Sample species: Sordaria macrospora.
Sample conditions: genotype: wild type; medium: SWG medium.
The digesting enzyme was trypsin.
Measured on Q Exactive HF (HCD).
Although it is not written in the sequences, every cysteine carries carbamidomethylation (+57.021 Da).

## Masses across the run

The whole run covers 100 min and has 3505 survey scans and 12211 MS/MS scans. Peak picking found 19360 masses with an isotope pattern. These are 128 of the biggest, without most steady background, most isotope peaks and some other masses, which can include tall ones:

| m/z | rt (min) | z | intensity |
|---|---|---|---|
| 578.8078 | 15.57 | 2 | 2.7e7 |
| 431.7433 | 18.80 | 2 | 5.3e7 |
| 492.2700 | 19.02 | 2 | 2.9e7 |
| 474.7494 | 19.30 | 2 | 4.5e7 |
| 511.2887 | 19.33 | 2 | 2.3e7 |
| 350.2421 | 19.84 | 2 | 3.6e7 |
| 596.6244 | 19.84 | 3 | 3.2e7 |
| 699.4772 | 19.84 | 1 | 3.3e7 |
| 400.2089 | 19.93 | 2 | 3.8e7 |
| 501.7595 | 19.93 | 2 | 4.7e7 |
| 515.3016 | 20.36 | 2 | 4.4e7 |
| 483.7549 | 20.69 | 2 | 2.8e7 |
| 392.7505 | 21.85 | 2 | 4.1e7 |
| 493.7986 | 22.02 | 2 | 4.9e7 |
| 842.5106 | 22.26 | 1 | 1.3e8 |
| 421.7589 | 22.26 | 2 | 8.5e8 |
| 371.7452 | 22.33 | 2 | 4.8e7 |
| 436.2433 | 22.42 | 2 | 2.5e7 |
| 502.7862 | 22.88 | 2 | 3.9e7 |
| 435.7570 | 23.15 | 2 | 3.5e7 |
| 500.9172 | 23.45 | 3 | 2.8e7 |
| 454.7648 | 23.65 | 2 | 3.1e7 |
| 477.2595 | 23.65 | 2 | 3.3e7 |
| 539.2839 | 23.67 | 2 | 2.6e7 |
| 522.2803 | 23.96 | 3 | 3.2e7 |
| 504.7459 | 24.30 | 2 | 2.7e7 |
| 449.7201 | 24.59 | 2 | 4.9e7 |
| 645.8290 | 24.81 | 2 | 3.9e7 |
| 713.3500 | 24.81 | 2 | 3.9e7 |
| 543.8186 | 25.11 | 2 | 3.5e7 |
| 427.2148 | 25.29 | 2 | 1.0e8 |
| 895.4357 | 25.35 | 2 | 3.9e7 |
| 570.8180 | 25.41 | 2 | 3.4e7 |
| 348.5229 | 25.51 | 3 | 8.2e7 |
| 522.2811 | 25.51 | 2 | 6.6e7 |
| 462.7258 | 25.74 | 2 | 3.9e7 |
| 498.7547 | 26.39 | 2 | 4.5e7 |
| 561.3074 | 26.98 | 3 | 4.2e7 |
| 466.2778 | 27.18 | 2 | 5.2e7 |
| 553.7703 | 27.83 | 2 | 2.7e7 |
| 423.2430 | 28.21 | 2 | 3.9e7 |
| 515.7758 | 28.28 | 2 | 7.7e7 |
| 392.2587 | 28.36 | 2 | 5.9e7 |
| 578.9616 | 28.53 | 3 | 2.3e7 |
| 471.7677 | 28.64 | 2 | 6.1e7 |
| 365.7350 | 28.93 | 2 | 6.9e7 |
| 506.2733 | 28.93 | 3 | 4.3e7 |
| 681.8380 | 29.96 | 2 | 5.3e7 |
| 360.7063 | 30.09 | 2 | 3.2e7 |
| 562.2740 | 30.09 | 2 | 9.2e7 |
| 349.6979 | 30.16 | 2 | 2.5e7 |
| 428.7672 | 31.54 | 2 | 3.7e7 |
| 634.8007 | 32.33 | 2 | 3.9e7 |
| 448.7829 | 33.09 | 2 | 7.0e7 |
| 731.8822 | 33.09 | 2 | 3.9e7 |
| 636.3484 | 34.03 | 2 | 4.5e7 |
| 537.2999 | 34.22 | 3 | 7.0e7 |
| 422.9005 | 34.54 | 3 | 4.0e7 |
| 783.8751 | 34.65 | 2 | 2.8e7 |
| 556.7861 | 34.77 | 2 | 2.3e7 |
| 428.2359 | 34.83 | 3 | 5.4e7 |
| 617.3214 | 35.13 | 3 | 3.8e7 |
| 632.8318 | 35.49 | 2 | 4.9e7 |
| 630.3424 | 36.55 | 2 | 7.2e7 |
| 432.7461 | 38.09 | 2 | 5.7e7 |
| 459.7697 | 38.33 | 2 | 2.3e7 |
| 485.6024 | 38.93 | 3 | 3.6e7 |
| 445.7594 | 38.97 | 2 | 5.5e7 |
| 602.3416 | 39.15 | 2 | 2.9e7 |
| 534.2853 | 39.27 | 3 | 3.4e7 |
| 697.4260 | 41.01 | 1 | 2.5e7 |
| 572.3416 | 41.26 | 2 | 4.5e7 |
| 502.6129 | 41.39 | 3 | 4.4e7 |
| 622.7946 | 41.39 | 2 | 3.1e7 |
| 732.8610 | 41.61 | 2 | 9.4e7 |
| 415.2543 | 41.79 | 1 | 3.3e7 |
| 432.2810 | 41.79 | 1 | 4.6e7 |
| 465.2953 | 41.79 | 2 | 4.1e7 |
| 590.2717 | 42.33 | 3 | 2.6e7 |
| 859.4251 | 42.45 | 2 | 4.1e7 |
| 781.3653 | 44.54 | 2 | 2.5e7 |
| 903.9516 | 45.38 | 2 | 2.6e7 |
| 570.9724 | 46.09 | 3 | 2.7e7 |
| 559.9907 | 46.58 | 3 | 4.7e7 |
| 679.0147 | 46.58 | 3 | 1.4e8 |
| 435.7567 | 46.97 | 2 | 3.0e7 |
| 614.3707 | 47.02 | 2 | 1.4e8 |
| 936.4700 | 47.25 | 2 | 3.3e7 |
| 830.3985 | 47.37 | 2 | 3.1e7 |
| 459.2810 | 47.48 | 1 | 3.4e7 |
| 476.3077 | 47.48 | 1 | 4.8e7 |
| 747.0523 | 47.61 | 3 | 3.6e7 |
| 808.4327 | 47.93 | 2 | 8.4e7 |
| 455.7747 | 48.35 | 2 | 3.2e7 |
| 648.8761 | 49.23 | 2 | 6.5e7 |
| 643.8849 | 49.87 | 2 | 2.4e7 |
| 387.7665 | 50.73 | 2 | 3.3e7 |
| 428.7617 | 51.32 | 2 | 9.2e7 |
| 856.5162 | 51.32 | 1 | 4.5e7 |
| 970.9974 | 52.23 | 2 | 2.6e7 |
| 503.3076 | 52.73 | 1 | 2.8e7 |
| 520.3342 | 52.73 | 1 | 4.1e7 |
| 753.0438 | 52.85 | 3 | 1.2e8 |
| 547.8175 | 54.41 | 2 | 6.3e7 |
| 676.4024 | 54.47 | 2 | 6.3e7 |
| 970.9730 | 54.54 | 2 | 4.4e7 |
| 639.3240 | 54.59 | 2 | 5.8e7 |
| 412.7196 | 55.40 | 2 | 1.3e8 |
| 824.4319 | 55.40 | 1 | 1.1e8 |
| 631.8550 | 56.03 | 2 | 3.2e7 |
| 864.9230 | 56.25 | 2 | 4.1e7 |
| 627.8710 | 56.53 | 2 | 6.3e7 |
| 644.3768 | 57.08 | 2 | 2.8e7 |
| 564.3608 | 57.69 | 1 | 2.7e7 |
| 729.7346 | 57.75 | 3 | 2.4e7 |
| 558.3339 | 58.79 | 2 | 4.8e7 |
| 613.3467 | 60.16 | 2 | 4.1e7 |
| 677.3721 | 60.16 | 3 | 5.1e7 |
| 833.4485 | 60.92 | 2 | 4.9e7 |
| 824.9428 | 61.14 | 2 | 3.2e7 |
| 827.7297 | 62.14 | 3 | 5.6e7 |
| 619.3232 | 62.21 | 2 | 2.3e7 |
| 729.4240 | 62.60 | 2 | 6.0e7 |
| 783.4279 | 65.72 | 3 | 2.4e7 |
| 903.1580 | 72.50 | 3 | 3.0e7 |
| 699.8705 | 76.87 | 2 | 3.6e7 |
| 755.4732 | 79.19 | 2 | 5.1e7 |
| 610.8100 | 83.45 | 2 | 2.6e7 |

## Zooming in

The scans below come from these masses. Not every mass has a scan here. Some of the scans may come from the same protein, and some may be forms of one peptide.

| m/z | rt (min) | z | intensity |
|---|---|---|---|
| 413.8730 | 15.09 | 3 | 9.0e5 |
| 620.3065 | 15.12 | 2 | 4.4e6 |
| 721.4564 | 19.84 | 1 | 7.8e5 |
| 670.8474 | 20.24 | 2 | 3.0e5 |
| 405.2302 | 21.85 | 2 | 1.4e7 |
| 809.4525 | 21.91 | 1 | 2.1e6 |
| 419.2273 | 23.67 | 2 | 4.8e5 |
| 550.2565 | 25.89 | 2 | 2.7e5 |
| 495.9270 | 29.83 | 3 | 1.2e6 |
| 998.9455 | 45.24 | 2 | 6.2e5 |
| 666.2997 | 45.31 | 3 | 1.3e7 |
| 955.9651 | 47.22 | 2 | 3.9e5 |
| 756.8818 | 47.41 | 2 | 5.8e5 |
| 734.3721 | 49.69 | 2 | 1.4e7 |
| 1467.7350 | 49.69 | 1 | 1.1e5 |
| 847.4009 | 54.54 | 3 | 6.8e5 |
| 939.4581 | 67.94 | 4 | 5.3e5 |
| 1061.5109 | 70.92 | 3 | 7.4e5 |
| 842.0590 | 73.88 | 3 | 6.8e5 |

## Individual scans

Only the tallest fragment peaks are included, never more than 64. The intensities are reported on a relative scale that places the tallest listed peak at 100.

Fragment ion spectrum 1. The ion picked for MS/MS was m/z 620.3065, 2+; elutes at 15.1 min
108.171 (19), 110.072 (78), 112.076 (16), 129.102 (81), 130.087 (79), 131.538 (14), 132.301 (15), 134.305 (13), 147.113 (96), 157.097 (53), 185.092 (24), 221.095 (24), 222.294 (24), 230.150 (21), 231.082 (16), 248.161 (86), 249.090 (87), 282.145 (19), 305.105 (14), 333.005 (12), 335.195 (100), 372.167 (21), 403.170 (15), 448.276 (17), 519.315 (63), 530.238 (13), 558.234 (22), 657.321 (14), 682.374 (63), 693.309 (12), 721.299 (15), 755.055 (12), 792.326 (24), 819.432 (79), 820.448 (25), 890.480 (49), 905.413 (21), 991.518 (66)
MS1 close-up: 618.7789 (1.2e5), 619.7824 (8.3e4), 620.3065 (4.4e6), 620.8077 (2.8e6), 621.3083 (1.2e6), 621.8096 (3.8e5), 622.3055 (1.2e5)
Interpreted peaks:
imm. H: 110.07
y1-H2O: 129.10
y1-NH3: 130.09
y1: 147.11
b2-CH4SO: 185.09
a2: 221.10
y2-H2O: 230.15
b2-H2O: 231.08
y2: 248.16
b2: 249.09
y3: 335.20
internal AHY: 372.17
b4-H2O: 403.17
y4: 448.28
y5: 519.32
a5: 530.24
b5: 558.23
y6: 682.37
b6: 721.30
b7: 792.33
y7: 819.43
y8: 890.48
b8: 905.41
y9: 991.52
Matches:
* M[+15.9949]TTAHYAISTK, confident
Protein: General stress protein FMN-binding split barrel domain-containing protein (SMACR_00802, A0A8S8ZZU6)

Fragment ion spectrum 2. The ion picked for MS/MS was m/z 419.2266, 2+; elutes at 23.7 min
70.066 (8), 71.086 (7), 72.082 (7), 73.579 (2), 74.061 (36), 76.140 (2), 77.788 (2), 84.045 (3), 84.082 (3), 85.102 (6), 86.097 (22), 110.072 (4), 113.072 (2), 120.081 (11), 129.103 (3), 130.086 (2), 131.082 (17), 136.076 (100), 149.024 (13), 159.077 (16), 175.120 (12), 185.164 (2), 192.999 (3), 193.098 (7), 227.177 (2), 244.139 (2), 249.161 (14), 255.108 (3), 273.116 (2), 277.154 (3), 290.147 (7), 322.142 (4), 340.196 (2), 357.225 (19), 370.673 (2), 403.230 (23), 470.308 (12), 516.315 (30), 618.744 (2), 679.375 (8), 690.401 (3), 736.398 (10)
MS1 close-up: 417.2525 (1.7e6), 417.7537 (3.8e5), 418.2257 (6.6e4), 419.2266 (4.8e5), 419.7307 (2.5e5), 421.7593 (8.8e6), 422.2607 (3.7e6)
Interpreted peaks:
a1: 74.06
imm. L/I: 86.10
a2: 131.08
imm. Y: 136.08
b2: 159.08
y1: 175.12
internal LL: 227.18
internal YL-CO: 249.16
y2-NH3: 273.12
internal YL: 277.15
y2: 290.15
b3: 322.14
y5^2+: 340.20
y3: 403.23
y4: 516.32
y5: 679.38
y6: 736.40
Matches:
* TGYLLS[+27.9949]R, fairly confident
Protein: General stress protein FMN-binding split barrel domain-containing protein (SMACR_00802, A0A8S8ZZU6)

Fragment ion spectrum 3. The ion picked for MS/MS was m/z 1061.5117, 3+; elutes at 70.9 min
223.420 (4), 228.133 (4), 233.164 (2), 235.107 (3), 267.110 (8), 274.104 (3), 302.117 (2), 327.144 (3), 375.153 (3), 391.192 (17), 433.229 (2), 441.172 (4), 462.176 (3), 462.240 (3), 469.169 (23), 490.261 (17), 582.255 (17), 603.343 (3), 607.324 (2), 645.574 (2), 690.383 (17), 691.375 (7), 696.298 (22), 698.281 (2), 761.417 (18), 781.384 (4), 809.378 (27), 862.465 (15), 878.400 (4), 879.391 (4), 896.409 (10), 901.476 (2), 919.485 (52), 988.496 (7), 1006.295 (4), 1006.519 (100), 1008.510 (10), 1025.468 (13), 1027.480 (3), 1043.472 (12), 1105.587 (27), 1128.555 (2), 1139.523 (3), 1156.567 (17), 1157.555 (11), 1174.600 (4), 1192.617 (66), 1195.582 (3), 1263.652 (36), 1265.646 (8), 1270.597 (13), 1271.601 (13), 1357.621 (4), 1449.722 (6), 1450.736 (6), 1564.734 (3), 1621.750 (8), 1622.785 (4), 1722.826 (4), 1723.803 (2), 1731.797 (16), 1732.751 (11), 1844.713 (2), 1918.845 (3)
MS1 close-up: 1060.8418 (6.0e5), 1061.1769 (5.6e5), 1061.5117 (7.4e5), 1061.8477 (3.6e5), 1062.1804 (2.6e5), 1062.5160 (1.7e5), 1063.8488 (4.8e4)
Interpreted peaks:
internal IN: 228.13
internal SF: 235.11
internal EH: 267.11
internal TGD: 274.10
internal TTGD: 375.15
y3: 391.19
a4: 441.17
b4: 469.17
y4: 490.26
b5: 582.26
y5: 603.34
y6: 690.38
b6: 696.30
y7: 761.42
a7: 781.38
b7: 809.38
y8: 862.47
b8-H2O: 878.40
b8-NH3: 879.39
b8: 896.41
y9-H2O: 901.48
y9: 919.49
y10-H2O: 988.50
y10: 1006.52
b9-H2O: 1025.47
b9: 1043.47
y11: 1105.59
b10-NH3: 1139.52
b10: 1156.57
y12-H2O: 1174.60
y12: 1192.62
y13: 1263.65
b11: 1270.60
b11 isotope: 1271.60
b12: 1357.62
y14: 1449.72
y14 isotope: 1450.74
y15: 1564.73
y16: 1621.75
y17: 1722.83
b16: 1731.80
Matches:
* SDEHINISFLNSTTGDWASVSGTASIVTDR picked at isotope +2, leaning
* SDEHINISFLN[+0.9840]STTGDWASVSGTASIVTDR picked at isotope +1, doubtful
Protein: General stress protein FMN-binding split barrel domain-containing protein (SMACR_00802, A0A8S8ZZU6)

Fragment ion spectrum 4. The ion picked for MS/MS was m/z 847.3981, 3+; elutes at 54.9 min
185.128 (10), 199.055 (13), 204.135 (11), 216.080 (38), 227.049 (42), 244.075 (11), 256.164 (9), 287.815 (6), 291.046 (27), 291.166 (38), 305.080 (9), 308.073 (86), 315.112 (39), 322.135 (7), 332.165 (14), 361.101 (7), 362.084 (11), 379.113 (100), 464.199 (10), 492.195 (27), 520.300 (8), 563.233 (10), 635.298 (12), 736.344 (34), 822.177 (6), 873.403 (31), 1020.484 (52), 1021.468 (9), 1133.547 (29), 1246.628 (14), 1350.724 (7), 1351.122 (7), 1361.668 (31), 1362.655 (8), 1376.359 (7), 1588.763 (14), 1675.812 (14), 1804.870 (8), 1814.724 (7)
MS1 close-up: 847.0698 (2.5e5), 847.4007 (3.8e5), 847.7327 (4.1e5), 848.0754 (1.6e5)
Interpreted peaks:
internal AL: 185.13
y2: 204.14
b2-CH4SO: 244.08
internal ALA: 256.16
y3: 291.17
b2: 308.07
b3-CH4SO: 315.11
internal M[+15.9949]AL: 332.17
b3-H2O: 361.10
b3: 379.11
a4: 464.20
b4: 492.20
b5: 563.23
y6: 635.30
y7: 736.34
y8: 873.40
y9: 1020.48
y10: 1133.55
y11: 1246.63
y12: 1361.67
y16: 1675.81
y17: 1804.87
Matches:
* CM[+15.9949]ALAATESGGIDLLFHTNTESGK picked at isotope +1, confident
Protein: General stress protein FMN-binding split barrel domain-containing protein (SMACR_00802, A0A8S8ZZU6)

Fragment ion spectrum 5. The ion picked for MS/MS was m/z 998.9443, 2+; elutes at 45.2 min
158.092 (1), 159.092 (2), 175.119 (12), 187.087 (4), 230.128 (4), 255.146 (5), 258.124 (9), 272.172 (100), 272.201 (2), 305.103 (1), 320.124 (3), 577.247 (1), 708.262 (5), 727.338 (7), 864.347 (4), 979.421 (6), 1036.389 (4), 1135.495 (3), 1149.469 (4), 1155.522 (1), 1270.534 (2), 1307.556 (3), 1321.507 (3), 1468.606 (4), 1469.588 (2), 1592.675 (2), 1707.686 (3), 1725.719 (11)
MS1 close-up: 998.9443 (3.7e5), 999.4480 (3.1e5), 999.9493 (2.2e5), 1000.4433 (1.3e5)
Interpreted peaks:
y1-NH3: 158.09
imm. W: 159.09
y1: 175.12
a2: 230.13
y2-NH3: 255.15
b2: 258.12
y2: 272.17
internal FGD: 320.12
b5: 577.25
y7: 727.34
y9: 979.42
b11: 1155.52
b12: 1270.53
y13: 1307.56
y16: 1592.68
b17-H2O: 1707.69
b17: 1725.72
Matches:
* AWFGDLGDGVHDGGPEDPR, confident
Protein: General stress protein FMN-binding split barrel domain-containing protein (SMACR_00802, A0A8S8ZZU6)

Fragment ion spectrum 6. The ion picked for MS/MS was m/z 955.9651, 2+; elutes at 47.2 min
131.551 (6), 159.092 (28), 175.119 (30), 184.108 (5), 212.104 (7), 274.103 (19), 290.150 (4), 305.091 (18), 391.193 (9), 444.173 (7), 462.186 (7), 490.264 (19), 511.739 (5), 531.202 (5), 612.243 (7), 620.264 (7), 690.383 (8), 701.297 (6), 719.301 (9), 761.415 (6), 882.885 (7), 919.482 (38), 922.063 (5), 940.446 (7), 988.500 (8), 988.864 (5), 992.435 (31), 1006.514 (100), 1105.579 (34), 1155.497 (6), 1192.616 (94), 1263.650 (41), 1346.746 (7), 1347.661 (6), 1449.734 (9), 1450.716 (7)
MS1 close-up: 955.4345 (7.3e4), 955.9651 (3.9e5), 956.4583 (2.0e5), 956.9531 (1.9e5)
Interpreted peaks:
imm. W: 159.09
y1: 175.12
internal TGD: 274.10
y2: 290.15
y3: 391.19
b5-H2O: 444.17
b5: 462.19
y4: 490.26
y6: 690.38
b7-H2O: 701.30
b7: 719.30
y7: 761.42
y9: 919.48
y10-H2O: 988.50
b10: 992.44
y10: 1006.51
y11: 1105.58
y12: 1192.62
y13: 1263.65
y14: 1449.73
Matches:
* STTGDWASVSGTASIVTDR, confident
Protein: General stress protein FMN-binding split barrel domain-containing protein (SMACR_00802, A0A8S8ZZU6)

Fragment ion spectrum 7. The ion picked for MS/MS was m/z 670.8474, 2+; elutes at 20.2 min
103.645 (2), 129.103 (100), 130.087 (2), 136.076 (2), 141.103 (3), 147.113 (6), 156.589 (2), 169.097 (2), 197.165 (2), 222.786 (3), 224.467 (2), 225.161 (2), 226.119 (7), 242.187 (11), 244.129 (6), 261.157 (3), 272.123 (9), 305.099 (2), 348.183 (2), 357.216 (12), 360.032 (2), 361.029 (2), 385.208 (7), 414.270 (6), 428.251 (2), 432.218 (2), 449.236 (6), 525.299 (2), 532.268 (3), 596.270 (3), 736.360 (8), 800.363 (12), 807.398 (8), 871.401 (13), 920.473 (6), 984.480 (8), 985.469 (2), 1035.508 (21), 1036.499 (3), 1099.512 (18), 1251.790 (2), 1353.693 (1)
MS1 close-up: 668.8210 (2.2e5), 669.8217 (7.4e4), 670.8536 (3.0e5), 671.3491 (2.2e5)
Interpreted peaks:
y1-H2O: 129.10
y1-NH3: 130.09
y1: 147.11
b2-NH3: 225.16
b2: 242.19
y2-NH3: 244.13
y2: 261.16
y3: 348.18
b3: 357.22
internal KDLA: 428.25
y4: 449.24
b10-NH3^2+: 532.27
y5: 596.27
y7-CH4SO: 736.36
y7: 800.36
y8-CH4SO: 807.40
y8: 871.40
y9: 984.48
y10-CH4SO: 1035.51
y10: 1099.51
Matches:
* IKDLAGFM[+15.9949]TSNK, confident
Protein: General stress protein FMN-binding split barrel domain-containing protein (SMACR_00802, A0A8S8ZZU6)

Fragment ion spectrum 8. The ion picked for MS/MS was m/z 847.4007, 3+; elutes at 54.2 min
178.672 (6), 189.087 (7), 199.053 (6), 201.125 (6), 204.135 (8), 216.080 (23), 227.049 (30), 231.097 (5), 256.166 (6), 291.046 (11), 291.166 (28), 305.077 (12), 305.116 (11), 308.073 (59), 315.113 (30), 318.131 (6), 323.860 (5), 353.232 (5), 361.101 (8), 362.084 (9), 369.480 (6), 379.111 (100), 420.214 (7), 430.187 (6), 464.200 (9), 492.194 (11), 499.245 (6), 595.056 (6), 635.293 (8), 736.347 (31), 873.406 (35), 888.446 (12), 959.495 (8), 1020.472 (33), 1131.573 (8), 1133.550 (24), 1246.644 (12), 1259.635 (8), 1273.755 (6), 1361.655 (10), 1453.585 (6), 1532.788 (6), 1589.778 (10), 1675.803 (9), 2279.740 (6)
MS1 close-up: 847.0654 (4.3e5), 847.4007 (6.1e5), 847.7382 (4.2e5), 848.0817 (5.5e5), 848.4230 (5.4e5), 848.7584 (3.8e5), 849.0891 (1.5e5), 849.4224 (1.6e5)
Interpreted peaks:
y2: 204.14
internal TE: 231.10
internal ALA: 256.17
y3: 291.17
b2: 308.07
b3-CH4SO: 315.11
internal TES: 318.13
b3-H2O: 361.10
b3: 379.11
y4: 420.21
a4: 464.20
b4: 492.19
y6: 635.29
y7: 736.35
y8: 873.41
y9: 1020.47
y10: 1133.55
y11: 1246.64
y12: 1361.66
y16: 1675.80
Matches:
* CM[+15.9949]ALAATESGGIDLLFHTNTESGK picked at isotope +1, confident
Protein: General stress protein FMN-binding split barrel domain-containing protein (SMACR_00802, A0A8S8ZZU6)

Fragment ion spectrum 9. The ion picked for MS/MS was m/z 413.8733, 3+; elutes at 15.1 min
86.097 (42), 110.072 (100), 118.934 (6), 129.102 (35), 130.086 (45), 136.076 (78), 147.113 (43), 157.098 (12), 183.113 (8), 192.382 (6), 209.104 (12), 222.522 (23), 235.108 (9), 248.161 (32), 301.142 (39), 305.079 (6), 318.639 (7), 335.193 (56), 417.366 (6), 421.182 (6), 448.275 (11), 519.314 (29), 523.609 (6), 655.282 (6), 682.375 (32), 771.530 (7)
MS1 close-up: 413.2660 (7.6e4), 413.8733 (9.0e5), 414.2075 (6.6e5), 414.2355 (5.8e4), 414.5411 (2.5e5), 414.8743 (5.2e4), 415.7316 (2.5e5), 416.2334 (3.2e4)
The same neutral mass as scan 1, at another charge and at about the same time. The peaks in common include that scan's y1, y2, y3, y4, y5 and y6.
Interpreted peaks:
imm. L/I: 86.10
imm. H: 110.07
y1-H2O: 129.10
y1-NH3: 130.09
imm. Y: 136.08
y1: 147.11
internal AH: 209.10
internal YA: 235.11
y2: 248.16
y3: 335.19
b4: 421.18
y4: 448.28
y5: 519.31
y6: 682.38
Matches:
* M[+15.9949]TTAHYAISTK, confident
Protein: General stress protein FMN-binding split barrel domain-containing protein (SMACR_00802, A0A8S8ZZU6)

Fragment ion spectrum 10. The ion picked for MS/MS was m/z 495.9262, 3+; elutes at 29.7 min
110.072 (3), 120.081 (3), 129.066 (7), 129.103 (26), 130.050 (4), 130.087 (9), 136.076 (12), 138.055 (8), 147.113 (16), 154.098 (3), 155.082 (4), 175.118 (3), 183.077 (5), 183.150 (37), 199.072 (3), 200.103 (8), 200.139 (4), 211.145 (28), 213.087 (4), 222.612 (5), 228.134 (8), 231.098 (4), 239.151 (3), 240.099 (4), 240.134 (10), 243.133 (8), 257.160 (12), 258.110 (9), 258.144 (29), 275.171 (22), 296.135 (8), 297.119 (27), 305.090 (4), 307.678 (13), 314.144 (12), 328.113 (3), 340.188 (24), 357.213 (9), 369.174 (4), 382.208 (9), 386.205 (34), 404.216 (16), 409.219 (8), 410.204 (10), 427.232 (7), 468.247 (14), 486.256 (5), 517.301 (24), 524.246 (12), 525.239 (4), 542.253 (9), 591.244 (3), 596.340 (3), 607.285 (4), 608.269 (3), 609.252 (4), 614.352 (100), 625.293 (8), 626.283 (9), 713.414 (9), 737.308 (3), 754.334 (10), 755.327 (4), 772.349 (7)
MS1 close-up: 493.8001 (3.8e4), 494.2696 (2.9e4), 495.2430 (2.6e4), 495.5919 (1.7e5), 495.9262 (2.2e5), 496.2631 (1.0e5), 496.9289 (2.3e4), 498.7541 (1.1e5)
Interpreted peaks:
y1-H2O: 129.10
y1-NH3: 130.09
y1: 147.11
b2-NH3: 183.08
internal PL-CO: 183.15
b2: 200.10
internal NL-CO: 200.14
internal PL: 211.15
internal TE-H2O: 213.09
internal NL: 228.13
internal TE: 231.10
internal EQ-H2O: 240.10
internal LE: 243.13
y2-H2O: 257.16
internal EQ: 258.11
y2-NH3: 258.14
y2: 275.17
b3-H2O: 296.14
b3-NH3: 297.12
y5^2+: 307.68
b3: 314.14
internal PLE: 340.19
y6^2+: 357.21
y3-H2O: 386.21
y3: 404.22
b4-H2O: 409.22
b4-NH3: 410.20
b4: 427.23
internal PLEQ: 468.25
y4: 517.30
b5-H2O: 524.25
b5-NH3: 525.24
b5: 542.25
y5-H2O: 596.34
y5: 614.35
b6-H2O: 625.29
b6-NH3: 626.28
y6: 713.41
b7-H2O: 754.33
b7-NH3: 755.33
b7: 772.35
Matches:
* QANLDTEVPLEQK picked at isotope +1, confident
Protein: General stress protein FMN-binding split barrel domain-containing protein (SMACR_00802, A0A8S8ZZU6)

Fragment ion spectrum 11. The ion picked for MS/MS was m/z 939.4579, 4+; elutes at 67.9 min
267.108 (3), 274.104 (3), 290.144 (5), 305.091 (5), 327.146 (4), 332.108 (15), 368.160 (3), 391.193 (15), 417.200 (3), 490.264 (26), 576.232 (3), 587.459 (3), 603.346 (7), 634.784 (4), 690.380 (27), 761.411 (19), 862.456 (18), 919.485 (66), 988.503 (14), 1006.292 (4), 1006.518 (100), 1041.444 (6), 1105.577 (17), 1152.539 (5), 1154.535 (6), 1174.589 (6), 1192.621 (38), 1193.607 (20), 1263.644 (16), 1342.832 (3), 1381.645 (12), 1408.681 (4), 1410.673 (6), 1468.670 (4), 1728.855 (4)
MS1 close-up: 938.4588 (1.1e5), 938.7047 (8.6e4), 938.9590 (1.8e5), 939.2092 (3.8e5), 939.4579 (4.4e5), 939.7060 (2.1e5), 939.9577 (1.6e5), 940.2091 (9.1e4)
Interpreted peaks:
internal EH: 267.11
internal TGD: 274.10
y2: 290.14
b3: 332.11
y3: 391.19
y4: 490.26
y5: 603.35
b11^2+: 634.78
y6: 690.38
y7: 761.41
y8: 862.46
y9: 919.49
y10-H2O: 988.50
y10: 1006.52
b9: 1041.44
y11: 1105.58
b21^2+: 1152.54
b10: 1154.54
y12-H2O: 1174.59
y12: 1192.62
y13: 1263.64
b12: 1381.65
b26-H2O^2+: 1408.68
b13: 1468.67
b15: 1728.86
Matches:
* TDDLKSDEHINISFLNSTTGDWASVSGTASIVTDR picked at isotope +2, confident
Protein: General stress protein FMN-binding split barrel domain-containing protein (SMACR_00802, A0A8S8ZZU6)

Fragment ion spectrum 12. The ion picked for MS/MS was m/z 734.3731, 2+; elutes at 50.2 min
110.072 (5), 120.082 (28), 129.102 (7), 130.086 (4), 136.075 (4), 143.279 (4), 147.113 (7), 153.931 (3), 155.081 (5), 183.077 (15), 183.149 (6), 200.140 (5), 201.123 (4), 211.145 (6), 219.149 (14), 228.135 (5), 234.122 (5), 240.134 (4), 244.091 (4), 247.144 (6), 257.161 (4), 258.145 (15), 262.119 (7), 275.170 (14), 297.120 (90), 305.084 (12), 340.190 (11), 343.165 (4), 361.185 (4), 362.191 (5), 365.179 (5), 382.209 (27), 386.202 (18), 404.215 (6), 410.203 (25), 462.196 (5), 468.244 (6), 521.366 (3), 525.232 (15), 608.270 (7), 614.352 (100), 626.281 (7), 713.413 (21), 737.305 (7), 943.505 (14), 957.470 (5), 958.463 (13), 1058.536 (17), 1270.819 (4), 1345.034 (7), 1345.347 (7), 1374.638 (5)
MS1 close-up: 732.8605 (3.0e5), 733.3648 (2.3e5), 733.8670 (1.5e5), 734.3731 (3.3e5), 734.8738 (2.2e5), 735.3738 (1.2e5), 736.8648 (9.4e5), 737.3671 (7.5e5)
Interpreted peaks:
y1-H2O: 129.10
y1-NH3: 130.09
y1: 147.11
a2: 155.08
b2: 183.08
internal PL-CO: 183.15
internal NL-CO: 200.14
internal PL: 211.15
internal NL: 228.14
y2-H2O: 257.16
y2-NH3: 258.15
y2: 275.17
b3: 297.12
internal PLE: 340.19
a4: 382.21
y3-H2O: 386.20
y3: 404.22
b4: 410.20
internal PLEQ: 468.24
b5: 525.23
b6-H2O: 608.27
y5: 614.35
b6: 626.28
y6: 713.41
b7-H2O: 737.31
y8: 943.51
y9: 1058.54
Matches:
* [-17.0265]-QANLDTEVPLEQK, confident
Protein: General stress protein FMN-binding split barrel domain-containing protein (SMACR_00802, A0A8S8ZZU6)

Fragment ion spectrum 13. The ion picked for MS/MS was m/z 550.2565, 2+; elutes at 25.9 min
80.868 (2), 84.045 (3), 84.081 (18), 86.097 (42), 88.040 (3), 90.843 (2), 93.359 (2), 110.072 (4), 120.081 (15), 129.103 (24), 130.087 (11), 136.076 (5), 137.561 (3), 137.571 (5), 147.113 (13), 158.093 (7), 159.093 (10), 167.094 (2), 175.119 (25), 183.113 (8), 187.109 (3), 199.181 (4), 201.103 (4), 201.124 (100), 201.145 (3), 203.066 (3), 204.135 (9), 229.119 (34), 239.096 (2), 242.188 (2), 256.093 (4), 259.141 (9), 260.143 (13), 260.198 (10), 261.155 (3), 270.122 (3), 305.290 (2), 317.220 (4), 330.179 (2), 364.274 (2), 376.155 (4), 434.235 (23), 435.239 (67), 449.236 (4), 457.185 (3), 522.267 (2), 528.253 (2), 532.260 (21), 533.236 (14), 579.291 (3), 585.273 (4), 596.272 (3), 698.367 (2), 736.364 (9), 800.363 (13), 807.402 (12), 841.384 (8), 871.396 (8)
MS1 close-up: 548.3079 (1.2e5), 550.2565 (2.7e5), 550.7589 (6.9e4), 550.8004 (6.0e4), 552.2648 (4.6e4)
Compared with scan 7, this peptide measures about 241.18 Da lighter. Recurring here: that scan's y1, y2, y4, y5, y7 and y8.
Interpreted peaks:
imm. K-NH3: 84.08
imm. L/I: 86.10
a1: 88.04
imm. F: 120.08
y1-H2O: 129.10
y1-NH3: 130.09
y1: 147.11
a2: 201.12
b2: 229.12
y2: 261.16
y3-H2O: 330.18
y4: 449.24
y5: 596.27
y7-CH4SO: 736.36
y7: 800.36
y8-CH4SO: 807.40
y8: 871.40
Matches:
* DLAGFM[+15.9949]TSNK, fairly confident
Protein: General stress protein FMN-binding split barrel domain-containing protein (SMACR_00802, A0A8S8ZZU6)

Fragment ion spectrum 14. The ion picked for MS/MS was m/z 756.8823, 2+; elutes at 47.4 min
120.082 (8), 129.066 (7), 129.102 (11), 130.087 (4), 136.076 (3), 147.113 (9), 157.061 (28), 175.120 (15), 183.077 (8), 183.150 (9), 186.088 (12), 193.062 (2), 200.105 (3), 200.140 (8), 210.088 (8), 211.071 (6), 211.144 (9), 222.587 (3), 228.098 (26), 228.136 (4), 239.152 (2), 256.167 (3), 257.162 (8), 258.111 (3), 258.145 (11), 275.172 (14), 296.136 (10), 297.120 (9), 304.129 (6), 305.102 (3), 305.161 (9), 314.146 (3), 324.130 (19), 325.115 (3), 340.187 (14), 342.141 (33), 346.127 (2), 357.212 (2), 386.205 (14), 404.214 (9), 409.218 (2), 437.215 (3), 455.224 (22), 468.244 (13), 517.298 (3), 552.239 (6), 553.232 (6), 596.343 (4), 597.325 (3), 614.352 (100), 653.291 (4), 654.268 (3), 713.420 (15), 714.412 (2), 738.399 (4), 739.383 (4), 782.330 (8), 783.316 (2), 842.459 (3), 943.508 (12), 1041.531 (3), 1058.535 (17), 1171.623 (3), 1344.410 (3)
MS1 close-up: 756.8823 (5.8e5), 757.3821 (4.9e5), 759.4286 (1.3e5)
Against scan 12, the neutral mass is about 45.02 Da heavier. Shared peaks include scan 12's y1, y2, y3, y5, y6, y8 and y9. Shifted by that mass: that scan's b2 to 228.10, b3 to 342.14, b4 to 455.22.
Interpreted peaks:
a1: 129.07
y1-H2O: 129.10
y1-NH3: 130.09
y1: 147.11
b1: 157.06
internal PL-CO: 183.15
internal AN: 186.09
a2: 200.11
internal NL-CO: 200.14
b2-H2O: 210.09
b2-NH3: 211.07
internal PL: 211.14
b2: 228.10
internal NL: 228.14
y2-H2O: 257.16
y2-NH3: 258.15
y2: 275.17
a3: 314.15
b3-H2O: 324.13
b3-NH3: 325.12
internal PLE: 340.19
b3: 342.14
internal DTE: 346.13
y6^2+: 357.21
y3-H2O: 386.21
y3: 404.21
b4-H2O: 437.22
b4: 455.22
internal PLEQ: 468.24
y4: 517.30
b5-H2O: 552.24
y5-H2O: 596.34
y5-NH3: 597.33
y5: 614.35
b6-H2O: 653.29
b6-NH3: 654.27
y6: 713.42
b7-H2O: 782.33
b7-NH3: 783.32
y7: 842.46
y8: 943.51
y9: 1058.54
y10: 1171.62
Matches:
* [+27.9949]-QANLDTEVPLEQK, leaning
Protein: General stress protein FMN-binding split barrel domain-containing protein (SMACR_00802, A0A8S8ZZU6), if the peptide is right

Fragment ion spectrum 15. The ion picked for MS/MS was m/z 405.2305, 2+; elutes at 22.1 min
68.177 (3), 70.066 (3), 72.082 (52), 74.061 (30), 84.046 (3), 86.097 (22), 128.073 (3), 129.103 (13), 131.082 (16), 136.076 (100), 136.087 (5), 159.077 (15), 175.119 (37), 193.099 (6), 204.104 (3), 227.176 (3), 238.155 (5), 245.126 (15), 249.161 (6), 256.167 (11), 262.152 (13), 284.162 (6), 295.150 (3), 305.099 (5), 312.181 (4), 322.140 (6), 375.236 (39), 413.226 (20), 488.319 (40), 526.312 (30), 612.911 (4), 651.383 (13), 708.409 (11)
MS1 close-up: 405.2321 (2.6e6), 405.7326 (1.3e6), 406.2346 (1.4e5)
Compared with scan 2, this peptide measures about 27.99 Da lighter. Shared peaks include that scan's b2, b3 and y1. Moved by the same mass: scan 2's y2 to 262.15, y3 to 375.24, y4 to 488.32, y5 to 651.38, y6 to 708.41.
Interpreted peaks:
a1: 74.06
imm. L/I: 86.10
a2: 131.08
imm. Y: 136.08
b2: 159.08
y1: 175.12
internal LL: 227.18
y2-NH3: 245.13
y2: 262.15
b3: 322.14
y3: 375.24
y4: 488.32
y5: 651.38
y6: 708.41
Matches:
* TGYLLSR, confident
Protein: General stress protein FMN-binding split barrel domain-containing protein (SMACR_00802, A0A8S8ZZU6)

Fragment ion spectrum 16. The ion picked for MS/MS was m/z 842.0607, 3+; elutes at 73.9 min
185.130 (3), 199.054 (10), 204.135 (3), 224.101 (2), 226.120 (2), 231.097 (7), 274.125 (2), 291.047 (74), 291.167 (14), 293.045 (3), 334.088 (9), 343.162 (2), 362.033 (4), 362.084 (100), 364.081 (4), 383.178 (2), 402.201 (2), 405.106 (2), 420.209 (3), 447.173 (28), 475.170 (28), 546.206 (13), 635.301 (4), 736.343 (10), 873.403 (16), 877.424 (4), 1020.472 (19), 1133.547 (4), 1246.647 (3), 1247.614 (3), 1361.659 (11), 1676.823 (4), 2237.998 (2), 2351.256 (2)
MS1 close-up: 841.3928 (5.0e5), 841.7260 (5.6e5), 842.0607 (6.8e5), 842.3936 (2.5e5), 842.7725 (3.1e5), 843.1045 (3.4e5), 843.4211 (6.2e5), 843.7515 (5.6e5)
Interpreted peaks:
y2: 204.14
y3: 291.17
internal GGID: 343.16
y4-H2O: 402.20
y4: 420.21
y6: 635.30
y7: 736.34
y8: 873.40
y9: 1020.47
y10: 1133.55
y11: 1246.65
y12: 1361.66
Matches:
* CMALAATESGGIDLLFHTNTESGK picked at isotope +1, fairly confident
Protein: General stress protein FMN-binding split barrel domain-containing protein (SMACR_00802, A0A8S8ZZU6)

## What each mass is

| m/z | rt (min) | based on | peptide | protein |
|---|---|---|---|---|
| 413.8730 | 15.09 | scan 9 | M[+15.9949]TTAHYAISTK | General stress protein FMN-binding split barrel domain-containing protein (A0A8S8ZZU6) |
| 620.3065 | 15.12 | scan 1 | M[+15.9949]TTAHYAISTK | General stress protein FMN-binding split barrel domain-containing protein (A0A8S8ZZU6) |
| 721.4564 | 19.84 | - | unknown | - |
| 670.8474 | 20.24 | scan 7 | IKDLAGFM[+15.9949]TSNK | General stress protein FMN-binding split barrel domain-containing protein (A0A8S8ZZU6) |
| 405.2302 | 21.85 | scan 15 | TGYLLSR | General stress protein FMN-binding split barrel domain-containing protein (A0A8S8ZZU6) |
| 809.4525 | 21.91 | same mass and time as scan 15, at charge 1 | TGYLLSR | General stress protein FMN-binding split barrel domain-containing protein (A0A8S8ZZU6) |
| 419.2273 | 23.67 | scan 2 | TGYLLS[+27.9949]R | General stress protein FMN-binding split barrel domain-containing protein (A0A8S8ZZU6) |
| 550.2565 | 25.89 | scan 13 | DLAGFM[+15.9949]TSNK | General stress protein FMN-binding split barrel domain-containing protein (A0A8S8ZZU6) |
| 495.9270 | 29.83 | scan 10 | QANLDTEVPLEQK picked at isotope +1 | General stress protein FMN-binding split barrel domain-containing protein (A0A8S8ZZU6) |
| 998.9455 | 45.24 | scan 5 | AWFGDLGDGVHDGGPEDPR | General stress protein FMN-binding split barrel domain-containing protein (A0A8S8ZZU6) |
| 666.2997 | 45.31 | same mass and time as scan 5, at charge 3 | AWFGDLGDGVHDGGPEDPR | General stress protein FMN-binding split barrel domain-containing protein (A0A8S8ZZU6) |
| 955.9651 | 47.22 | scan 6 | STTGDWASVSGTASIVTDR | General stress protein FMN-binding split barrel domain-containing protein (A0A8S8ZZU6) |
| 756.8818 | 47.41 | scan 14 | [+27.9949]-QANLDTEVPLEQK (uncertain) | General stress protein FMN-binding split barrel domain-containing protein (A0A8S8ZZU6), if the peptide is right |
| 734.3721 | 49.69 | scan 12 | [-17.0265]-QANLDTEVPLEQK | General stress protein FMN-binding split barrel domain-containing protein (A0A8S8ZZU6) |
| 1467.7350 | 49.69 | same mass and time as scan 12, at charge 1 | [-17.0265]-QANLDTEVPLEQK | General stress protein FMN-binding split barrel domain-containing protein (A0A8S8ZZU6) |
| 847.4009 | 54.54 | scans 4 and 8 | CM[+15.9949]ALAATESGGIDLLFHTNTESGK picked at isotope +1 | General stress protein FMN-binding split barrel domain-containing protein (A0A8S8ZZU6) |
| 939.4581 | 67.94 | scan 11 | TDDLKSDEHINISFLNSTTGDWASVSGTASIVTDR picked at isotope +2 | General stress protein FMN-binding split barrel domain-containing protein (A0A8S8ZZU6) |
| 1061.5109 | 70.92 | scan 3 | SDEHINISFLNSTTGDWASVSGTASIVTDR picked at isotope +2 (uncertain) | General stress protein FMN-binding split barrel domain-containing protein (A0A8S8ZZU6) |
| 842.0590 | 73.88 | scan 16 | CMALAATESGGIDLLFHTNTESGK picked at isotope +1 | General stress protein FMN-binding split barrel domain-containing protein (A0A8S8ZZU6) |

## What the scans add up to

- Scans 1, 2, 3, 4, 5, 6, 7, 8, 9, 10, 11, 12, 13, 15 and 16: 10 peptides of General stress protein FMN-binding split barrel domain-containing protein (SMACR_00802, A0A8S8ZZU6). These scans cover residues 74-98, 109-174, 187-205 and 213-223 of its 262 residues. Scan 14 may belong here too.